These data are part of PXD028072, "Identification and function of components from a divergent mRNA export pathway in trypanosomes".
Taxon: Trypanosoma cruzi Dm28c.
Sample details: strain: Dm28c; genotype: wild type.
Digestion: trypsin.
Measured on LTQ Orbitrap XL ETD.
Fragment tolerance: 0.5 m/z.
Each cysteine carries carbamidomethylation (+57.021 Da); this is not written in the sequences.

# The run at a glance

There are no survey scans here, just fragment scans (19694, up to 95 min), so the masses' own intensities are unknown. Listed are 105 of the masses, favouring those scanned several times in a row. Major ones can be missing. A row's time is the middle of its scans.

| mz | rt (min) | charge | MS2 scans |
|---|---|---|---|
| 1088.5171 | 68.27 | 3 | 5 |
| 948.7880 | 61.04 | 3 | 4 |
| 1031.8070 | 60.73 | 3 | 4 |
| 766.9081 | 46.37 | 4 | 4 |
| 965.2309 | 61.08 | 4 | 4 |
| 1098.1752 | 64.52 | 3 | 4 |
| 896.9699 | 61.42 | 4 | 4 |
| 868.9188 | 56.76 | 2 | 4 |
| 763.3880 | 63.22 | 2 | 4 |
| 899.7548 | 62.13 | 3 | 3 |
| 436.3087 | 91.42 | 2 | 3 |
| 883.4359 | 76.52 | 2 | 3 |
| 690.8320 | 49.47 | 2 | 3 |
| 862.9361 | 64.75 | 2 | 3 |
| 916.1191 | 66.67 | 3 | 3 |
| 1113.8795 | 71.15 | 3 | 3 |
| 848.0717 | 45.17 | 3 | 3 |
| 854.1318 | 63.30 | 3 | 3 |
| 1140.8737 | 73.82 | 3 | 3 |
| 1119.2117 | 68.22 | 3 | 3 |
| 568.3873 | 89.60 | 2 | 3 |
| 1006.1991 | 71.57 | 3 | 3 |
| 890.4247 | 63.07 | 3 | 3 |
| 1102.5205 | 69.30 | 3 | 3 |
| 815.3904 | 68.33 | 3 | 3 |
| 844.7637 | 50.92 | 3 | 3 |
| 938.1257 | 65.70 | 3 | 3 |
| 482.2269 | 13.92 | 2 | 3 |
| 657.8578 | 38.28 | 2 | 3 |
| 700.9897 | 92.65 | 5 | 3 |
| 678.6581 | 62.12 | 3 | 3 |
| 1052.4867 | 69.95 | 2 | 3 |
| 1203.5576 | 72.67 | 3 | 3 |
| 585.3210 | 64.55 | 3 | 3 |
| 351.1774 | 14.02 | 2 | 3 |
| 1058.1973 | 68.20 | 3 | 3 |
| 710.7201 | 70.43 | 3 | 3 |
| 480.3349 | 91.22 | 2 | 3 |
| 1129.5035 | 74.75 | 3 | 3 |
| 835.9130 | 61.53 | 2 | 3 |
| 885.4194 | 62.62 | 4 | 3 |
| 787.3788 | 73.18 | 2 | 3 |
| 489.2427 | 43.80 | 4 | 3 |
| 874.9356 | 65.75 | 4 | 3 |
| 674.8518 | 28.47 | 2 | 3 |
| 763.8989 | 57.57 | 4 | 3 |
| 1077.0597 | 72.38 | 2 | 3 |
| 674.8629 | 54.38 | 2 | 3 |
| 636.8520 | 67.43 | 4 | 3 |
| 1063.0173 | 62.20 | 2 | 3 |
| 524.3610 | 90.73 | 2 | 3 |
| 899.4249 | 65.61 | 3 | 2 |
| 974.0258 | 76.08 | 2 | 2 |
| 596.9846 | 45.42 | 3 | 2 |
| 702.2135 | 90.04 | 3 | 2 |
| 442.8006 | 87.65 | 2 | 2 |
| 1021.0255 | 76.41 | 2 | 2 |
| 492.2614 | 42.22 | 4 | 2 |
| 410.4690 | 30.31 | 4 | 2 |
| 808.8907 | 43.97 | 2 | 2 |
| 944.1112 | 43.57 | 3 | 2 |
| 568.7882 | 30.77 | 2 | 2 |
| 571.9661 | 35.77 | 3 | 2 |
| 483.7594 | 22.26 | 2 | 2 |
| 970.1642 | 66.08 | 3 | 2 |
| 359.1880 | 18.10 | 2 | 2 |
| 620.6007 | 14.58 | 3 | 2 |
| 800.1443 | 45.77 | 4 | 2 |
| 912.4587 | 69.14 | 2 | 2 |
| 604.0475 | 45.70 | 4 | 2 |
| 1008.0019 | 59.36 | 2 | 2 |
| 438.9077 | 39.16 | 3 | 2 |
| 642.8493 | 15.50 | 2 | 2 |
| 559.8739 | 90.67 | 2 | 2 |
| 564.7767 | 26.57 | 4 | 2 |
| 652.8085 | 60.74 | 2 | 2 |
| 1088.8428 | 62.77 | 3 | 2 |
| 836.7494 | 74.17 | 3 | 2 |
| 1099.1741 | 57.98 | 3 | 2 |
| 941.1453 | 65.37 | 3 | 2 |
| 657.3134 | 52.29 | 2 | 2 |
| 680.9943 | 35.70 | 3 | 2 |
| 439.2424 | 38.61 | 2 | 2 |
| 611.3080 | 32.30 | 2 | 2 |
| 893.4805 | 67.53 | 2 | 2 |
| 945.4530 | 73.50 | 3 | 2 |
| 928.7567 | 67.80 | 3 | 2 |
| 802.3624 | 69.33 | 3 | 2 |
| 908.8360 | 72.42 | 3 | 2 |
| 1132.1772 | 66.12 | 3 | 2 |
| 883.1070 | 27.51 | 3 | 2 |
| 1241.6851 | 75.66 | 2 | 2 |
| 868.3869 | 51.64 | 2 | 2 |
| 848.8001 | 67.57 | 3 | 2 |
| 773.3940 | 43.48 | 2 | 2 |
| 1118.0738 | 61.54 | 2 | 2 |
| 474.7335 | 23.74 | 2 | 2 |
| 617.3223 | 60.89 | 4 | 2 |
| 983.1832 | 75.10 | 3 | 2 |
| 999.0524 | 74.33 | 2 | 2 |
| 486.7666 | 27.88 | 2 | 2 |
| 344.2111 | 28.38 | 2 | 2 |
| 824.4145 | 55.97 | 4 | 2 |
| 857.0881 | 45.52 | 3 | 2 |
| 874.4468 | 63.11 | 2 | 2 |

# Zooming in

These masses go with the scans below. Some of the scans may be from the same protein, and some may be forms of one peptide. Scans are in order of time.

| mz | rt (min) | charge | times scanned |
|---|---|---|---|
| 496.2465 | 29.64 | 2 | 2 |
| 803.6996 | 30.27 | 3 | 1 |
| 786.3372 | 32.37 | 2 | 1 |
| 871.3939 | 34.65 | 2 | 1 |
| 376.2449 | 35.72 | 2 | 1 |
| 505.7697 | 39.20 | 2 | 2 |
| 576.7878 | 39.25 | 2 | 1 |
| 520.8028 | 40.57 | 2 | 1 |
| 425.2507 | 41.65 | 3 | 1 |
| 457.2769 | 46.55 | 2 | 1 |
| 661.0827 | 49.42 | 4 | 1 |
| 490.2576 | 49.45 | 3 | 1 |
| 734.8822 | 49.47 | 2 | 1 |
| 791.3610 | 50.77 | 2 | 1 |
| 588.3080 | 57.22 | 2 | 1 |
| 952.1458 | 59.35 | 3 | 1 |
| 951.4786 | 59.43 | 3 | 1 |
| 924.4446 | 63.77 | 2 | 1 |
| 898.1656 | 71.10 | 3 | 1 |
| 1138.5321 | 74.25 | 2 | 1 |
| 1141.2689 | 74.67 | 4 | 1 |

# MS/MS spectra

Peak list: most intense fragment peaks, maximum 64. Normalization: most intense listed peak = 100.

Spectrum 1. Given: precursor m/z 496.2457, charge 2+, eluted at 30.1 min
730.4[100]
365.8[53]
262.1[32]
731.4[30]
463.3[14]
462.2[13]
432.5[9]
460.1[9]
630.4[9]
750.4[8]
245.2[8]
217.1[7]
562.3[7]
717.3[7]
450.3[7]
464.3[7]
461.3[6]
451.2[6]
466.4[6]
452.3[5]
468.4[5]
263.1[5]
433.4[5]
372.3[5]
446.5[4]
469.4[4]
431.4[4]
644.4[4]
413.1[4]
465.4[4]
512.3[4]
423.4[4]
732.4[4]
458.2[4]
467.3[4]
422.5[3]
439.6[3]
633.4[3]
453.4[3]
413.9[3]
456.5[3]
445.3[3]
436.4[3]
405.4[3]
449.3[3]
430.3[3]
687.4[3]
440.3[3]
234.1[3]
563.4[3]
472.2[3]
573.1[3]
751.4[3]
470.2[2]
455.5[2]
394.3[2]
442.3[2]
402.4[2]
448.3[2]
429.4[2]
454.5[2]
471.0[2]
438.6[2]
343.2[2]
Peptide call: FNPAVSGGDK (99%)
Source protein: Uncharacterized protein (C4B63_192g26, A0A2V2ULC7)
Ion assignments:
234.1 a2
262.1 y2 or b2
365.8 y8^2
430.3 b4
463.3 y5
512.3 b5-NH3
562.3 y6
563.4 y6 M+1
633.4 y7
730.4 y8
731.4 y8 M+1

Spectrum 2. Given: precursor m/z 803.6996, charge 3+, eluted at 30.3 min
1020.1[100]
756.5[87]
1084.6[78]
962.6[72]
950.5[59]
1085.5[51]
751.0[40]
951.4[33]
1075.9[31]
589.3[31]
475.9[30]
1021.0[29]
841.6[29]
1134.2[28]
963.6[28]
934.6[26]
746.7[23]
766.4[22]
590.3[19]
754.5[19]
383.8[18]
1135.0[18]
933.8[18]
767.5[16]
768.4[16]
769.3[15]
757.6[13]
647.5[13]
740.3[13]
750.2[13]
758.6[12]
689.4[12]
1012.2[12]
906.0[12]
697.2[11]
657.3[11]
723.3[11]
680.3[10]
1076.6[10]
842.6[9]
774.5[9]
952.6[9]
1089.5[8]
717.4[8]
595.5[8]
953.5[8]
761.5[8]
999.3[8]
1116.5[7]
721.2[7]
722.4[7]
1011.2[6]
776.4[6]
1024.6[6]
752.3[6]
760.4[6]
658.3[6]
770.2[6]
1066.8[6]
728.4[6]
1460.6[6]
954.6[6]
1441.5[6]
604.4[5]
Peptide call: AAVEDGGQCEVNTQPSPNAAHTR (99%)
Source protein: EamA domain-containing protein (TCDM_00776, V5BAL2)
Ion assignments:
383.8 y7^2
475.9 y9^2
647.5 y12^2
657.3 b13-H2O^2
697.2 y13^2
721.2 b14-H2O^2
728.4 b8
752.3 y14-H2O^2
756.5 y21^3
761.5 y14^2
766.4 y7
841.6 y15^2
933.8 y17^2
950.5 y9
951.4 y9 M+1
962.6 y18^2
1020.1 y19^2
1084.6 y20^2
1116.5 b11
1134.2 y21^2
1441.5 b14-H2O

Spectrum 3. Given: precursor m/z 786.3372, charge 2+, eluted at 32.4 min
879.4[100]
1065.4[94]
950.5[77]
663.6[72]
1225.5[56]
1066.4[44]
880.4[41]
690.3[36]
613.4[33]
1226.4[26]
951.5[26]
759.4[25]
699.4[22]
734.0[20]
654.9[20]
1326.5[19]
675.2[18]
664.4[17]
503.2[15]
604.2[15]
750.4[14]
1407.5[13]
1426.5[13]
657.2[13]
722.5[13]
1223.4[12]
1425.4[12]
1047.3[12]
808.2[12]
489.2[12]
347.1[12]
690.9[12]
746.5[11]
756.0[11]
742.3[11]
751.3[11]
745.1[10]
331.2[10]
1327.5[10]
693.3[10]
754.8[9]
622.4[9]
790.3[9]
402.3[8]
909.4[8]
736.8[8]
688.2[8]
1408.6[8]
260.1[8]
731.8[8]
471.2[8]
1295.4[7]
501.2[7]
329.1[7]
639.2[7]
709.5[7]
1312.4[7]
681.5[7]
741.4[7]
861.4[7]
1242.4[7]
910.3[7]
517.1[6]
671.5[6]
Peptide call: SSATCDADTCTAALK (99%)
Source protein: Uncharacterized protein (C4B63_192g26, A0A2V2ULC7)
Ion assignments:
260.1 y2
329.1 b4-H2O
331.2 y3
347.1 b4
402.3 y4
489.2 b5-H2O
503.2 y5
604.2 b6-H2O
613.4 y11^2
654.9 y12-H2O^2
663.6 y12^2 or y6
675.2 b7-H2O
690.3 y13-H2O^2
693.3 b7
699.4 y13^2
790.3 b8-H2O
808.2 b8
861.4 y8-H2O
879.4 y8
880.4 y8 M+1
909.4 b9
950.5 y9
951.5 y9 M+1
1065.4 y10
1066.4 y10 M+1
1223.4 b12-H2O
1225.5 y11
1226.4 y11 M+1
1295.4 b13-NH3
1312.4 b13
1326.5 y12
1327.5 y12 M+1
1407.5 b14-H2O
1408.6 b14-H2O M+1
1425.4 b14
1426.5 b14 M+1

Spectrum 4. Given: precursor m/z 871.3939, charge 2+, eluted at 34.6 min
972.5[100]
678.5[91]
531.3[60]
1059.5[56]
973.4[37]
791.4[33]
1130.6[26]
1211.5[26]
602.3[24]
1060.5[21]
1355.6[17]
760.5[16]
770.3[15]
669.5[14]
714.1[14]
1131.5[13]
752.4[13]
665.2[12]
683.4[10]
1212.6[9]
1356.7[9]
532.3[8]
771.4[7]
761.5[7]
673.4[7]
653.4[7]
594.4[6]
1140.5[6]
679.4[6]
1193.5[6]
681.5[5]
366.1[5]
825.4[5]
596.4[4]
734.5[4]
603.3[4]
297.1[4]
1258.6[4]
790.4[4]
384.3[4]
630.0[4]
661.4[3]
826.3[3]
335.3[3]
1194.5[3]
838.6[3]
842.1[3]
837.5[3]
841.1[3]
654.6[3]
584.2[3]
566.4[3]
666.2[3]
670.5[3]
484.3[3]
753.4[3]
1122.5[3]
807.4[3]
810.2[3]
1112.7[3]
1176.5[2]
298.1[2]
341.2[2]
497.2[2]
Peptide call: EADAPQASPDSAAPVCR (99%)
Source protein: EamA domain-containing protein (TCDM_00776, V5BAL2)
Ion assignments:
335.3 y2
484.3 b5
531.3 y4
532.3 y4 M+1
594.4 b6-H2O
602.3 y5
603.3 y5 M+1
665.2 b7-H2O
666.2 b7-H2O M+1
669.5 y13-H2O^2
673.4 y6
678.5 y13^2
683.4 b7
714.1 y14^2
752.4 b8-H2O
760.5 y7
761.5 y7 M+1
770.3 b8
972.5 y9
973.4 y9 M+1
1059.5 y10
1060.5 y10 M+1
1122.5 b12-H2O
1130.6 y11
1131.5 y11 M+1
1140.5 b12
1193.5 b13-H2O
1211.5 b13
1212.6 b13 M+1
1258.6 y12
1355.6 y13
1356.7 y13 M+1

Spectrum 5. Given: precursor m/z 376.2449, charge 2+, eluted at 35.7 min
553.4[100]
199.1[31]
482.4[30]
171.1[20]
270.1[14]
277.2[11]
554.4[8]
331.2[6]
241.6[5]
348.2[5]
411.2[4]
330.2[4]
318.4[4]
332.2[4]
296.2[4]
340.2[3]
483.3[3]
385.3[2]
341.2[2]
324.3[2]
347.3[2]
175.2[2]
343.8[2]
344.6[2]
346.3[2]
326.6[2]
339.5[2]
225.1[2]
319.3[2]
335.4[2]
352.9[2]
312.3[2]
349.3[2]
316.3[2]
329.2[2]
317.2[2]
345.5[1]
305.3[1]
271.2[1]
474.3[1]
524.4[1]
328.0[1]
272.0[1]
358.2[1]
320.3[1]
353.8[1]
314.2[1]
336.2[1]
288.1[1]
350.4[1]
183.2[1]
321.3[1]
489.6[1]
Peptide call: VVAPPLR (99%)
Source protein: Uncharacterized protein (C4B63_192g26, A0A2V2ULC7)
Ion assignments:
171.1 a2
175.2 y1
199.1 b2
270.1 b3
277.2 y5^2
385.3 y3
482.4 y4
483.3 y4 M+1
553.4 y5
554.4 y5 M+1

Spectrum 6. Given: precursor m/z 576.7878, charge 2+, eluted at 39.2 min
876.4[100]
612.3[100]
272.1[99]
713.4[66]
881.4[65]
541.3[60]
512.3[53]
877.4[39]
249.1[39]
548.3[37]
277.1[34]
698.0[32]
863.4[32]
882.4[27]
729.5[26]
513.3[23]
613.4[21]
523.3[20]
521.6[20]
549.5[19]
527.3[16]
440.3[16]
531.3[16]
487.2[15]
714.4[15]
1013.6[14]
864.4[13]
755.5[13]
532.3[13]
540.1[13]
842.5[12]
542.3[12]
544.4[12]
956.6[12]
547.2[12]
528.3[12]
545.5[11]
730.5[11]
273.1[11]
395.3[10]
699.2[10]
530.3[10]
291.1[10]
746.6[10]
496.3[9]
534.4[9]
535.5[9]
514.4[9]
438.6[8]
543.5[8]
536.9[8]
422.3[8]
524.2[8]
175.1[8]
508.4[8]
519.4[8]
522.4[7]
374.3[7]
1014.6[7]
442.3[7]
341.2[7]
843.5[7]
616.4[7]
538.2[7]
Peptide call: YLYTPQDPR (99%)
Source protein: Uncharacterized protein (C4B63_192g26, A0A2V2ULC7)
Ion assignments:
175.1 y1
249.1 a2
272.1 y2
277.1 b2
440.3 b3
523.3 b4-H2O
524.2 b4-H2O M+1
541.3 b4
542.3 b4 M+1
612.3 y5
613.4 y5 M+1
713.4 y6
714.4 y6 M+1
863.4 b7-H2O
876.4 y7
877.4 y7 M+1
881.4 b7
882.4 b7 M+1

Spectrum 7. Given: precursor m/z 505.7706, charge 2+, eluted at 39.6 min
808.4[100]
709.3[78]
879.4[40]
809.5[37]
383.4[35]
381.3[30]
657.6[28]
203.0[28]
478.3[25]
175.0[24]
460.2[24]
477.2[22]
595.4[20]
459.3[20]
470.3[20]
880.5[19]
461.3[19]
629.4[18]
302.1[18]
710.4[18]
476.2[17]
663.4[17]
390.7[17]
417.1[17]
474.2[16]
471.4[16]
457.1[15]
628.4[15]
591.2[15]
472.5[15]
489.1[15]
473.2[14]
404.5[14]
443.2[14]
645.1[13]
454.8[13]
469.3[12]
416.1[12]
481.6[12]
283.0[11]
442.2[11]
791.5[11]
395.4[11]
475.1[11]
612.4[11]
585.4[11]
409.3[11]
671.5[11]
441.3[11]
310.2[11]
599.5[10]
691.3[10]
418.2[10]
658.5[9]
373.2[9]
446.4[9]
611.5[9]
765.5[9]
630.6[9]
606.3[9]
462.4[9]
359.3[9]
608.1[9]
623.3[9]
Peptide call: MAVNTLAYK (99%)
Source protein: Uncharacterized protein (C4B63_192g26, A0A2V2ULC7)
Ion assignments:
175.0 a2
203.0 b2
302.1 b3
310.2 y2
381.3 y3
416.1 b4
595.4 y5
691.3 y6-H2O
709.3 y6
710.4 y6 M+1
808.4 y7
809.5 y7 M+1
879.4 y8
880.5 y8 M+1

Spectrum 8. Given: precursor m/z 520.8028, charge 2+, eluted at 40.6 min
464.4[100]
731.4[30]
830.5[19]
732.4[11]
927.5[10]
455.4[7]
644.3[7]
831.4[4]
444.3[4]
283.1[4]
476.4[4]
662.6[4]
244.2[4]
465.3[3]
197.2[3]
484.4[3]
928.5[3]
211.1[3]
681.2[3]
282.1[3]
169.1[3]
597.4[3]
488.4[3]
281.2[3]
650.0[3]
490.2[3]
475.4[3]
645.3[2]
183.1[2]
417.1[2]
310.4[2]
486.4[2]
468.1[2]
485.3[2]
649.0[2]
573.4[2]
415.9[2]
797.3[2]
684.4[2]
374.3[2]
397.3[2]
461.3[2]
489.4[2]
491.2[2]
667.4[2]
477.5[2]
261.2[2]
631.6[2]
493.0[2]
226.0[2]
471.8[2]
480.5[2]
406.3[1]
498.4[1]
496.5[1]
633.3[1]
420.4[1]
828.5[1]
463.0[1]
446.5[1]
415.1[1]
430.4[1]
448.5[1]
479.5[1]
Peptide call: IPVSAESLPK (99%)
Source protein: Uncharacterized protein (C4B63_192g26, A0A2V2ULC7)
Ion assignments:
183.1 a2
211.1 b2
244.2 y2
415.9 y8^2
444.3 y4
464.4 y9^2
573.4 y5
597.4 b6
644.3 y6
645.3 y6 M+1
731.4 y7
732.4 y7 M+1
830.5 y8
831.4 y8 M+1
927.5 y9
928.5 y9 M+1

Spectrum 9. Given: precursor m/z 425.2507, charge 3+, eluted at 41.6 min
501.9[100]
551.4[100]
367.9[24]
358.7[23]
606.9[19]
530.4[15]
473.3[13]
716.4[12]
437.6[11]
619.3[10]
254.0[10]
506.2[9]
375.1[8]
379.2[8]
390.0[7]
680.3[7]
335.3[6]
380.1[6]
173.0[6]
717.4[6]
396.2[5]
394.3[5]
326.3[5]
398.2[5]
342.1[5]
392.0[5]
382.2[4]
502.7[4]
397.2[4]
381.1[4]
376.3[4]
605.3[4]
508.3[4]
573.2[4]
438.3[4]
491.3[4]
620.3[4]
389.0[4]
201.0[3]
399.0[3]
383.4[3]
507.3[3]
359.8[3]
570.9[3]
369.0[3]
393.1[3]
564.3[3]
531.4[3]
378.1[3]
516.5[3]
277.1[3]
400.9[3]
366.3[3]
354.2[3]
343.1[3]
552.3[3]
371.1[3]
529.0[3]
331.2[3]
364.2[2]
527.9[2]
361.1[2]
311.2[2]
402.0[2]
Peptide call: ATVGAIRPFSVR (99%)
Source protein: Uncharacterized protein (C4B63_192g26, A0A2V2ULC7)
Ion assignments:
173.0 b2
361.1 y3
367.9 y10^3
375.1 b8-H2O^2 or b8-NH3^2
437.6 y7^2
473.3 y8^2
501.9 y9^2
508.3 y4
551.4 y10^2
605.3 y5

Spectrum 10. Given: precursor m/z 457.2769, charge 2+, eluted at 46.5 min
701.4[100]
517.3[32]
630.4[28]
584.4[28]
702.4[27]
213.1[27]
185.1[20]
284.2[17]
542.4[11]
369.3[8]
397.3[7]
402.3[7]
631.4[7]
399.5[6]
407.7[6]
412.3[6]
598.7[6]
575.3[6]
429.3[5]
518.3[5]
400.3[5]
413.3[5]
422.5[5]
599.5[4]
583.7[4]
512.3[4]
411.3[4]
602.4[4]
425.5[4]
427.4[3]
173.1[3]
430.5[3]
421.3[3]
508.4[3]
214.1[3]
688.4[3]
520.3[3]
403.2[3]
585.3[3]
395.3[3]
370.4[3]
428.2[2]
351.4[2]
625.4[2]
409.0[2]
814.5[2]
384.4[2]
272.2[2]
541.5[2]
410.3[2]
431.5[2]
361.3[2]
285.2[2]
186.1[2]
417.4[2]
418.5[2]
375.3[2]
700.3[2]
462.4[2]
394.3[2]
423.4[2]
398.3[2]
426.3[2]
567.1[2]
Peptide call: VLAIDLNR (99%)
Source protein: Branchpoint-bridging protein (TCDM_02938, V5B558)
Ion assignments:
185.1 a2
213.1 b2
284.2 b3
369.3 a4
397.3 b4
398.3 b4 M+1
402.3 y3
512.3 b5
517.3 y4
518.3 y4 M+1
625.4 b6
630.4 y5
631.4 y5 M+1
701.4 y6
702.4 y6 M+1
814.5 y7

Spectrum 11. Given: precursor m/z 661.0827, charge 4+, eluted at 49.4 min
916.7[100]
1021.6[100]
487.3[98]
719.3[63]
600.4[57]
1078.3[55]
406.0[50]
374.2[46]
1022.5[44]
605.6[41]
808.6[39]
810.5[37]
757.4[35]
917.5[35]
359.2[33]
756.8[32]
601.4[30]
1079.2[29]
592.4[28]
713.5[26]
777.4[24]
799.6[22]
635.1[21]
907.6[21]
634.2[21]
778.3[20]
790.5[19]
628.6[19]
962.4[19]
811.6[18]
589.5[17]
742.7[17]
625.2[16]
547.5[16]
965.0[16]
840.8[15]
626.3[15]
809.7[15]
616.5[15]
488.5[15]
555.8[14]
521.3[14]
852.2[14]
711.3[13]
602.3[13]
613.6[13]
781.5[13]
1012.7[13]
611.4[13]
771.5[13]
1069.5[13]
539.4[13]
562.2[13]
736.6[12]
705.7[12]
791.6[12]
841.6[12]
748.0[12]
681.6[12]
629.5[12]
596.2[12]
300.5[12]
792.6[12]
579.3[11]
Peptide call: YQNDIHEKEEDTLSEPLLLAQR (99%)
Source protein: EamA domain-containing protein (TCDM_00776, V5BAL2)
Ion assignments:
374.2 y3
406.0 y7^2 or b3
487.3 y4
488.5 y4 M+1
521.3 b4
579.3 b9^2
600.4 y5
601.4 y5 M+1
713.5 y6
719.3 b18^3
756.8 b19^3
808.6 b13^2
810.5 y7
811.6 y7 M+1
907.6 b15-H2O^2
916.7 b15^2
965.0 b16^2
1012.7 b17-H2O^2
1021.6 b17^2
1078.3 b18^2

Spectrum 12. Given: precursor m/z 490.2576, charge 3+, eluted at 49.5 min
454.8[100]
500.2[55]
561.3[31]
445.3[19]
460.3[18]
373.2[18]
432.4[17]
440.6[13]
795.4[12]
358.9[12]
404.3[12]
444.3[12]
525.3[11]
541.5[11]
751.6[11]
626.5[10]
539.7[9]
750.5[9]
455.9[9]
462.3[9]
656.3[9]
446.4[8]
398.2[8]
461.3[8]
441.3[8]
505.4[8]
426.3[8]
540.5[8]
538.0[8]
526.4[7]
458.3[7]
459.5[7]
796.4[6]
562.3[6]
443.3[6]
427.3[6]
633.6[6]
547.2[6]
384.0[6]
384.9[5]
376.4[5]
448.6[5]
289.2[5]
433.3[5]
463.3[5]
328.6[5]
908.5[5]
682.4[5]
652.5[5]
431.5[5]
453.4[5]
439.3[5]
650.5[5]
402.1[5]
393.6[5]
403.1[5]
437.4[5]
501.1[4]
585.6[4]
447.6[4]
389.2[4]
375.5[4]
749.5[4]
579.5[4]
Peptide call: GVHLCDLLTSPTR (90%)
Source protein: Uncharacterized protein (C4B63_192g26, A0A2V2ULC7)
Ion assignments:
373.2 y3
398.2 b7^2
454.8 b8^2
460.3 y4
505.4 b9^2
561.3 y5
562.3 y5 M+1
682.4 b6
795.4 b7
796.4 b7 M+1
908.5 b8

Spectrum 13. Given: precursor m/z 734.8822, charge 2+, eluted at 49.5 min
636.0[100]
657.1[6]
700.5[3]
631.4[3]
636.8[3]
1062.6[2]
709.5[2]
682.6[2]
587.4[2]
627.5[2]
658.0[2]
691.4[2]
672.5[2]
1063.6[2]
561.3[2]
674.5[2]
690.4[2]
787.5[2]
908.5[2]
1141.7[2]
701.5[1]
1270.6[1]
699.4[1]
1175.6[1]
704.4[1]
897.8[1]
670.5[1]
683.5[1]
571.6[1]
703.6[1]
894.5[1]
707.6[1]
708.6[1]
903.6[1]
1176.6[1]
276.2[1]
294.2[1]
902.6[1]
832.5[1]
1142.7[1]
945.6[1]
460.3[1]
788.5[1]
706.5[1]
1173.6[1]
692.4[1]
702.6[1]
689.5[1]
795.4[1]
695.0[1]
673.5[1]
Peptide call: GVHLCDLLTSPTR (90%)
Source protein: Uncharacterized protein (C4B63_192g26, A0A2V2ULC7)
Ion assignments:
657.1 y11^2
1062.6 y9
1063.6 y9 M+1

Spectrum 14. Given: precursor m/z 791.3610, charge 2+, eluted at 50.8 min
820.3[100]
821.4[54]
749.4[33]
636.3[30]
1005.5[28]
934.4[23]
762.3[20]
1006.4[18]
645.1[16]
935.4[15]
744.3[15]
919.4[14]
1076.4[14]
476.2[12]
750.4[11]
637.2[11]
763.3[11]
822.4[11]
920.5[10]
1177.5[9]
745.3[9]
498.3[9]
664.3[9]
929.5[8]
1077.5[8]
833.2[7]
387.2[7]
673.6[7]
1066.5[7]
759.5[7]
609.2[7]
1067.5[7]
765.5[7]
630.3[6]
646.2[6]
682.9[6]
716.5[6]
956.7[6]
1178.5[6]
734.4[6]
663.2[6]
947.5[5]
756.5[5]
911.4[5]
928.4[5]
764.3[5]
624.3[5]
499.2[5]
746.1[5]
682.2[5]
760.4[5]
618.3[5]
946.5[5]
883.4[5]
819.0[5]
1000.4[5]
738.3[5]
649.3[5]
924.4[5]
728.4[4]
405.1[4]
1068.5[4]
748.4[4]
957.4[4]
Peptide call: MSWTAANALCAETR (99%)
Source protein: Uncharacterized protein (C4B63_192g26, A0A2V2ULC7)
Ion assignments:
476.2 y4
618.3 y5-H2O
630.3 b6-H2O
636.3 y5
637.2 y5 M+1
744.3 b7-H2O
749.4 y6
750.4 y6 M+1
762.3 b7
763.3 b7 M+1
820.3 y7
821.4 y7 M+1
928.4 b9-H2O
929.5 b9-NH3
934.4 y8
935.4 y8 M+1
946.5 b9
1005.5 y9
1006.4 y9 M+1
1076.4 y10
1077.5 y10 M+1
1177.5 y11 or b11

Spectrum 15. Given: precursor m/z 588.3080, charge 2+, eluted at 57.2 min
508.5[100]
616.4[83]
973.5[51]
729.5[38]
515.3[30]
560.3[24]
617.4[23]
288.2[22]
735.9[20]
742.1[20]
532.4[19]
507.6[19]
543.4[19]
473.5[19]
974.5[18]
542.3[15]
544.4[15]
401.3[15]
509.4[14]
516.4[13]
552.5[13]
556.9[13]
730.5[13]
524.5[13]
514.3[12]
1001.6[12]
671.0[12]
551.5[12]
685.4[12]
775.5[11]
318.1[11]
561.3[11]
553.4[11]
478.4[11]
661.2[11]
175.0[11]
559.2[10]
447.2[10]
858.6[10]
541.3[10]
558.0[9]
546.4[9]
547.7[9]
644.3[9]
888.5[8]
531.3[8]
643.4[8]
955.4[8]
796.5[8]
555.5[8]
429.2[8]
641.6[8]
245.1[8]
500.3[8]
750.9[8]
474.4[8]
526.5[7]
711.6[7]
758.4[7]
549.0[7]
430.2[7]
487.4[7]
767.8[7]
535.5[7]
Peptide call: AMDELTNILR (99%)
Source protein: Branchpoint-bridging protein (TCDM_02938, V5B558)
Ion assignments:
175.0 y1 or a2
288.2 y2
318.1 b3
401.3 y3
429.2 b4-H2O
447.2 b4
487.4 y8^2
515.3 y4
516.4 y4 M+1
542.3 b5-H2O
560.3 b5
561.3 b5 M+1
616.4 y5
617.4 y5 M+1
643.4 b6-H2O
661.2 b6
729.5 y6
730.5 y6 M+1
758.4 b7-NH3
858.6 y7
888.5 b8
973.5 y8
974.5 y8 M+1
1001.6 b9

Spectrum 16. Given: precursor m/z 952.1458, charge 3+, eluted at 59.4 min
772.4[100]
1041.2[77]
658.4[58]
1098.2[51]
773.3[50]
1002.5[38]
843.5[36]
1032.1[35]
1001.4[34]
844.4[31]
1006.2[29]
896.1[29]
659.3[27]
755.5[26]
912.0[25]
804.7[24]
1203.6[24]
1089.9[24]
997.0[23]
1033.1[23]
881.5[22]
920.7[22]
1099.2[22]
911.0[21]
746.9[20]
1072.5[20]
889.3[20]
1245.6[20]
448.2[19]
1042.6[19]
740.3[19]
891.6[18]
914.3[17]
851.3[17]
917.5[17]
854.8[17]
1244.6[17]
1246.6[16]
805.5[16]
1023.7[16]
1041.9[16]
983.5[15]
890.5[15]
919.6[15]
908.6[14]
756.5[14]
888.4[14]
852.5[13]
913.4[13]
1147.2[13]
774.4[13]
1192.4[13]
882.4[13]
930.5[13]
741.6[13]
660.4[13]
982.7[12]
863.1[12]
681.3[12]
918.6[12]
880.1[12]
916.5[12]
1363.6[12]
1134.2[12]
Peptide call: NFNPVHPLYNDVVVGDAASANPILCR as its M+2 isotope (90%)
Source protein: Uncharacterized protein (C4B63_192g26, A0A2V2ULC7)
Ion assignments:
448.2 y3
658.4 y5
659.3 y5 M+1
755.5 b13^2 or y6-NH3
772.4 y6
773.3 y6 M+1
843.5 y7
919.6 b8
930.5 y8
983.5 y9-H2O
1001.4 y9
1032.1 b20-H2O^2
1041.2 b20^2
1072.5 y10 or y20^2
1098.2 b21^2
1244.6 y12

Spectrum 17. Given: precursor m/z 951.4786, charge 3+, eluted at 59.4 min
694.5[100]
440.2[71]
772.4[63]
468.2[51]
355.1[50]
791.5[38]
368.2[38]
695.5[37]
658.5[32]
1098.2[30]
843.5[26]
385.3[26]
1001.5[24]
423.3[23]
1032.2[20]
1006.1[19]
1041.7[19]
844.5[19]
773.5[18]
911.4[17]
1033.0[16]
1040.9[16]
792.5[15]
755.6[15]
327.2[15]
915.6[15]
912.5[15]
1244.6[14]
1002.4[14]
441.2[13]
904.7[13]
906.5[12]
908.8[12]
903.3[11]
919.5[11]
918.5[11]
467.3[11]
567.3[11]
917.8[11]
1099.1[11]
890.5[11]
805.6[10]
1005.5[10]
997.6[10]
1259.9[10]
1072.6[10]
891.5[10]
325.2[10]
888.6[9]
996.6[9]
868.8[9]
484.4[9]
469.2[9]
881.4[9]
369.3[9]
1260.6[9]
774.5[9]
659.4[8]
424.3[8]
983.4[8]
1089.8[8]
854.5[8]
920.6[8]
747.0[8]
Peptide call: NFNPVHPLYNDVVVGDAASANPILCR (90%)
Source protein: Uncharacterized protein (C4B63_192g26, A0A2V2ULC7)
Ion assignments:
355.1 b6^2
658.5 y5
659.4 y5 M+1
755.6 b13^2
772.4 y6
773.5 y6 M+1
843.5 y7
919.5 b8
920.6 b8 M+1
996.6 b19-H2O^2
1001.5 y9
1002.4 y9 M+1
1005.5 b19^2
1040.9 b20^2
1072.6 y10 or y20^2
1098.2 b21^2
1244.6 y12
1259.9 b24^2

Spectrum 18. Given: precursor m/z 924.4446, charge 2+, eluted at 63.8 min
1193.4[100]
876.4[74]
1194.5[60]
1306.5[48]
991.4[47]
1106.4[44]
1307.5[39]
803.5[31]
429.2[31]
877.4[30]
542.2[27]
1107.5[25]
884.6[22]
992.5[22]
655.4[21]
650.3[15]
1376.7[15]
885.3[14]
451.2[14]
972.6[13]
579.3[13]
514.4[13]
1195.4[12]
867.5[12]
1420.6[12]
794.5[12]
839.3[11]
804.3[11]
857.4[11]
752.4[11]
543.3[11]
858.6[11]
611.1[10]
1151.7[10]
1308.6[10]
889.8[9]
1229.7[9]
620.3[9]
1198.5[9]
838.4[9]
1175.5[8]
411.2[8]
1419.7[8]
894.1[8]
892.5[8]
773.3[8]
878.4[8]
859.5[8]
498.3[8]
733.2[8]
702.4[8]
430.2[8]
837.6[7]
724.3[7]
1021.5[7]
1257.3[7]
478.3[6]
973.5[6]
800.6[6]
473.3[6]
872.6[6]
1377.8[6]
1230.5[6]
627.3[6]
Peptide call: IEWILSDDPEAQEFR (99%)
Source protein: Branchpoint-bridging protein (TCDM_02938, V5B558)
Ion assignments:
411.2 b3-H2O
429.2 b3
430.2 b3 M+1
451.2 y3
542.2 b4
543.3 b4 M+1
579.3 y4
627.3 a5
650.3 y5
655.4 b5
724.3 b6-H2O
794.5 y13-H2O^2
803.5 y13^2
857.4 b7
876.4 y7
877.4 y7 M+1
991.4 y8
992.5 y8 M+1
1106.4 y9
1107.5 y9 M+1
1175.5 y10-H2O
1193.4 y10
1194.5 y10 M+1
1198.5 b10
1306.5 y11
1307.5 y11 M+1
1419.7 y12

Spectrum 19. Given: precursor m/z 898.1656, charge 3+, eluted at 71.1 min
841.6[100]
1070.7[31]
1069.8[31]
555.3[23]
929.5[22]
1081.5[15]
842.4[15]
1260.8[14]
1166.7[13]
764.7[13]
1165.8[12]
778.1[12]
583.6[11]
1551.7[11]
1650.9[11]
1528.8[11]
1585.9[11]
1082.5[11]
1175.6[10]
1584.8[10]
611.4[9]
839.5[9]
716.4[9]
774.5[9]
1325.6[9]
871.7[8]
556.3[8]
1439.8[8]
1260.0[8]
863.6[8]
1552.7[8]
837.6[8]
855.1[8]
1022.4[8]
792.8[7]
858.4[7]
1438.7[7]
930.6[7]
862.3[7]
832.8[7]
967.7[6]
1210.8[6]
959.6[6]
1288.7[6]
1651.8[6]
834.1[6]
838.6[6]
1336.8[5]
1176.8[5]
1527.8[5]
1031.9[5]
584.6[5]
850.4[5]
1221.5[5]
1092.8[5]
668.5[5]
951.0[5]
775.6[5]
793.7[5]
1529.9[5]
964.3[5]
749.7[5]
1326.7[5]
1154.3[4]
Peptide call: AVVDVFGKLPWDVTPTAGGNIPALVR (90%)
Source protein: Uncharacterized protein (C4B63_192g26, A0A2V2ULC7)
Ion assignments:
555.3 y5
556.3 y5 M+1
583.6 y12^2
668.5 y6
764.7 b14^2
834.1 y16^2
839.5 y8
841.6 y24^3
863.6 b16^2
929.5 b9
930.6 b9 M+1
967.7 y10
1031.9 y20^2
1069.8 b21^2
1165.8 y12
1260.0 b25^2
1527.8 b14

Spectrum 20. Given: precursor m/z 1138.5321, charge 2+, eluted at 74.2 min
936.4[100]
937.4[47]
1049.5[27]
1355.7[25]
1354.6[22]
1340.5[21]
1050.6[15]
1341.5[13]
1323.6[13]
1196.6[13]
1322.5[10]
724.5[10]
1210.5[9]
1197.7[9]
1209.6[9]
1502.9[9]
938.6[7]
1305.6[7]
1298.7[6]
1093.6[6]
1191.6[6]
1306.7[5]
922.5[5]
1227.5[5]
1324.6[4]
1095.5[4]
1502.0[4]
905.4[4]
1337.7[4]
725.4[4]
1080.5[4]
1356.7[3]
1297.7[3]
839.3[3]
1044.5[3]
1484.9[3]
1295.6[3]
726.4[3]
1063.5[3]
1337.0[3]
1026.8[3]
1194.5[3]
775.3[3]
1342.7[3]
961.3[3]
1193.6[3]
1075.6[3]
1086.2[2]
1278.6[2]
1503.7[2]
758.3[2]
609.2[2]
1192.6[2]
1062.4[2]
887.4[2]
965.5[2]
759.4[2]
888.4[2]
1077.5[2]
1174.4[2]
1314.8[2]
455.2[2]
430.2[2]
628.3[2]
Peptide call: NGDDLEMFGTFIPDSSYIVR (90%)
Source protein: a variant or close relative of Uncharacterized protein (C4B63_192g26, A0A2V2ULC7)
Ion assignments:
724.5 y6
725.4 y6 M+1
758.3 b7-NH3
775.3 b7
839.3 y7
905.4 b8-NH3
922.5 b8
936.4 y8
937.4 y8 M+1
961.3 b9-H2O
1049.5 y9
1050.6 y9 M+1
1062.4 b10-H2O
1080.5 b10
1196.6 y10
1197.7 y10 M+1
1209.6 b11-H2O
1210.5 b11-NH3
1227.5 b11
1297.7 y11
1322.5 b12-H2O
1323.6 b12-NH3
1324.6 b12-NH3 M+1
1337.7 y12-NH3
1340.5 b12
1341.5 b12 M+1
1354.6 y12

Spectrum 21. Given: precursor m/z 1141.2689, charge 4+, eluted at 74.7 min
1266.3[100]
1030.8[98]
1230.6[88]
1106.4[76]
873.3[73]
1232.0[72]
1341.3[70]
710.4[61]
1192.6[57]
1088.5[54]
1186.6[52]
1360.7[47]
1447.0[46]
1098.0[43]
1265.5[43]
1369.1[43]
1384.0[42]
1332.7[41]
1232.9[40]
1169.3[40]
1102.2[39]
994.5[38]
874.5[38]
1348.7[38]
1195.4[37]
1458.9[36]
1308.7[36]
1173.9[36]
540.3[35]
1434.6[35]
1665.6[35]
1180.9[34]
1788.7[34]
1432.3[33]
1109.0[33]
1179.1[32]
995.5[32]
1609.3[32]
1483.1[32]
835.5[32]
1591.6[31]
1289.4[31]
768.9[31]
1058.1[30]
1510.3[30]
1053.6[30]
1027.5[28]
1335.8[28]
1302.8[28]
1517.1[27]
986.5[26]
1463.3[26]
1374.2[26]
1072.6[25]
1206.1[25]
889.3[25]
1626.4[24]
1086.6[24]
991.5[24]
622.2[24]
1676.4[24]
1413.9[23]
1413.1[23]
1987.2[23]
Peptide call: unknown

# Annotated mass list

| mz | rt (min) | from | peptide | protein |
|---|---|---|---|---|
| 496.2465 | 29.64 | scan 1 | FNPAVSGGDK | Uncharacterized protein (A0A2V2ULC7) |
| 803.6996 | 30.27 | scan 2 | AAVEDGGQCEVNTQPSPNAAHTR | EamA domain-containing protein (V5BAL2) |
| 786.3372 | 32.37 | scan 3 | SSATCDADTCTAALK | Uncharacterized protein (A0A2V2ULC7) |
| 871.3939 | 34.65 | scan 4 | EADAPQASPDSAAPVCR | EamA domain-containing protein (V5BAL2) |
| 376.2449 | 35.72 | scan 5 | VVAPPLR | Uncharacterized protein (A0A2V2ULC7) |
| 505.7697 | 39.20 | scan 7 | MAVNTLAYK | Uncharacterized protein (A0A2V2ULC7) |
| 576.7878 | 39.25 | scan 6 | YLYTPQDPR | Uncharacterized protein (A0A2V2ULC7) |
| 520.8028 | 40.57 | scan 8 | IPVSAESLPK | Uncharacterized protein (A0A2V2ULC7) |
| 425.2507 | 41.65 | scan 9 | ATVGAIRPFSVR | Uncharacterized protein (A0A2V2ULC7) |
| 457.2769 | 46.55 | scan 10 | VLAIDLNR | Branchpoint-bridging protein (V5B558) |
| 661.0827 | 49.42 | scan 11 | YQNDIHEKEEDTLSEPLLLAQR | EamA domain-containing protein (V5BAL2) |
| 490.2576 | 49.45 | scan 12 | GVHLCDLLTSPTR | Uncharacterized protein (A0A2V2ULC7) |
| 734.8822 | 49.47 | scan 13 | GVHLCDLLTSPTR | Uncharacterized protein (A0A2V2ULC7) |
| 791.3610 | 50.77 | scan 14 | MSWTAANALCAETR | Uncharacterized protein (A0A2V2ULC7) |
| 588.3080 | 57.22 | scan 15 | AMDELTNILR | Branchpoint-bridging protein (V5B558) |
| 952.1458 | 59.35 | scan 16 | NFNPVHPLYNDVVVGDAASANPILCR as its M+2 isotope | Uncharacterized protein (A0A2V2ULC7) |
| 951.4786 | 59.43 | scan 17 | NFNPVHPLYNDVVVGDAASANPILCR | Uncharacterized protein (A0A2V2ULC7) |
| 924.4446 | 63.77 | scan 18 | IEWILSDDPEAQEFR | Branchpoint-bridging protein (V5B558) |
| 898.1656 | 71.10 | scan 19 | AVVDVFGKLPWDVTPTAGGNIPALVR | Uncharacterized protein (A0A2V2ULC7) |
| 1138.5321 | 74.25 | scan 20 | NGDDLEMFGTFIPDSSYIVR | a variant or close relative of Uncharacterized protein (A0A2V2ULC7) |
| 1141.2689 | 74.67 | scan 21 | unlabelled | - |

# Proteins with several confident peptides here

- Scans 1, 3, 5, 6, 7, 8, 9, 12, 13, 14, 16, 17, 19 and 20: 12 peptides of Uncharacterized protein (C4B63_192g26, A0A2V2ULC7) or of its close relatives.
- Scans 2, 4 and 11: 3 peptides of EamA domain-containing protein (TCDM_00776, V5BAL2). These scans cover residues 245-261 and 279-323 of its 482 residues.
- Scans 10, 15 and 18: 3 peptides of Branchpoint-bridging protein (TCDM_02938, V5B558). These scans cover residues 82-89, 130-139 and 237-251 of its 305 residues.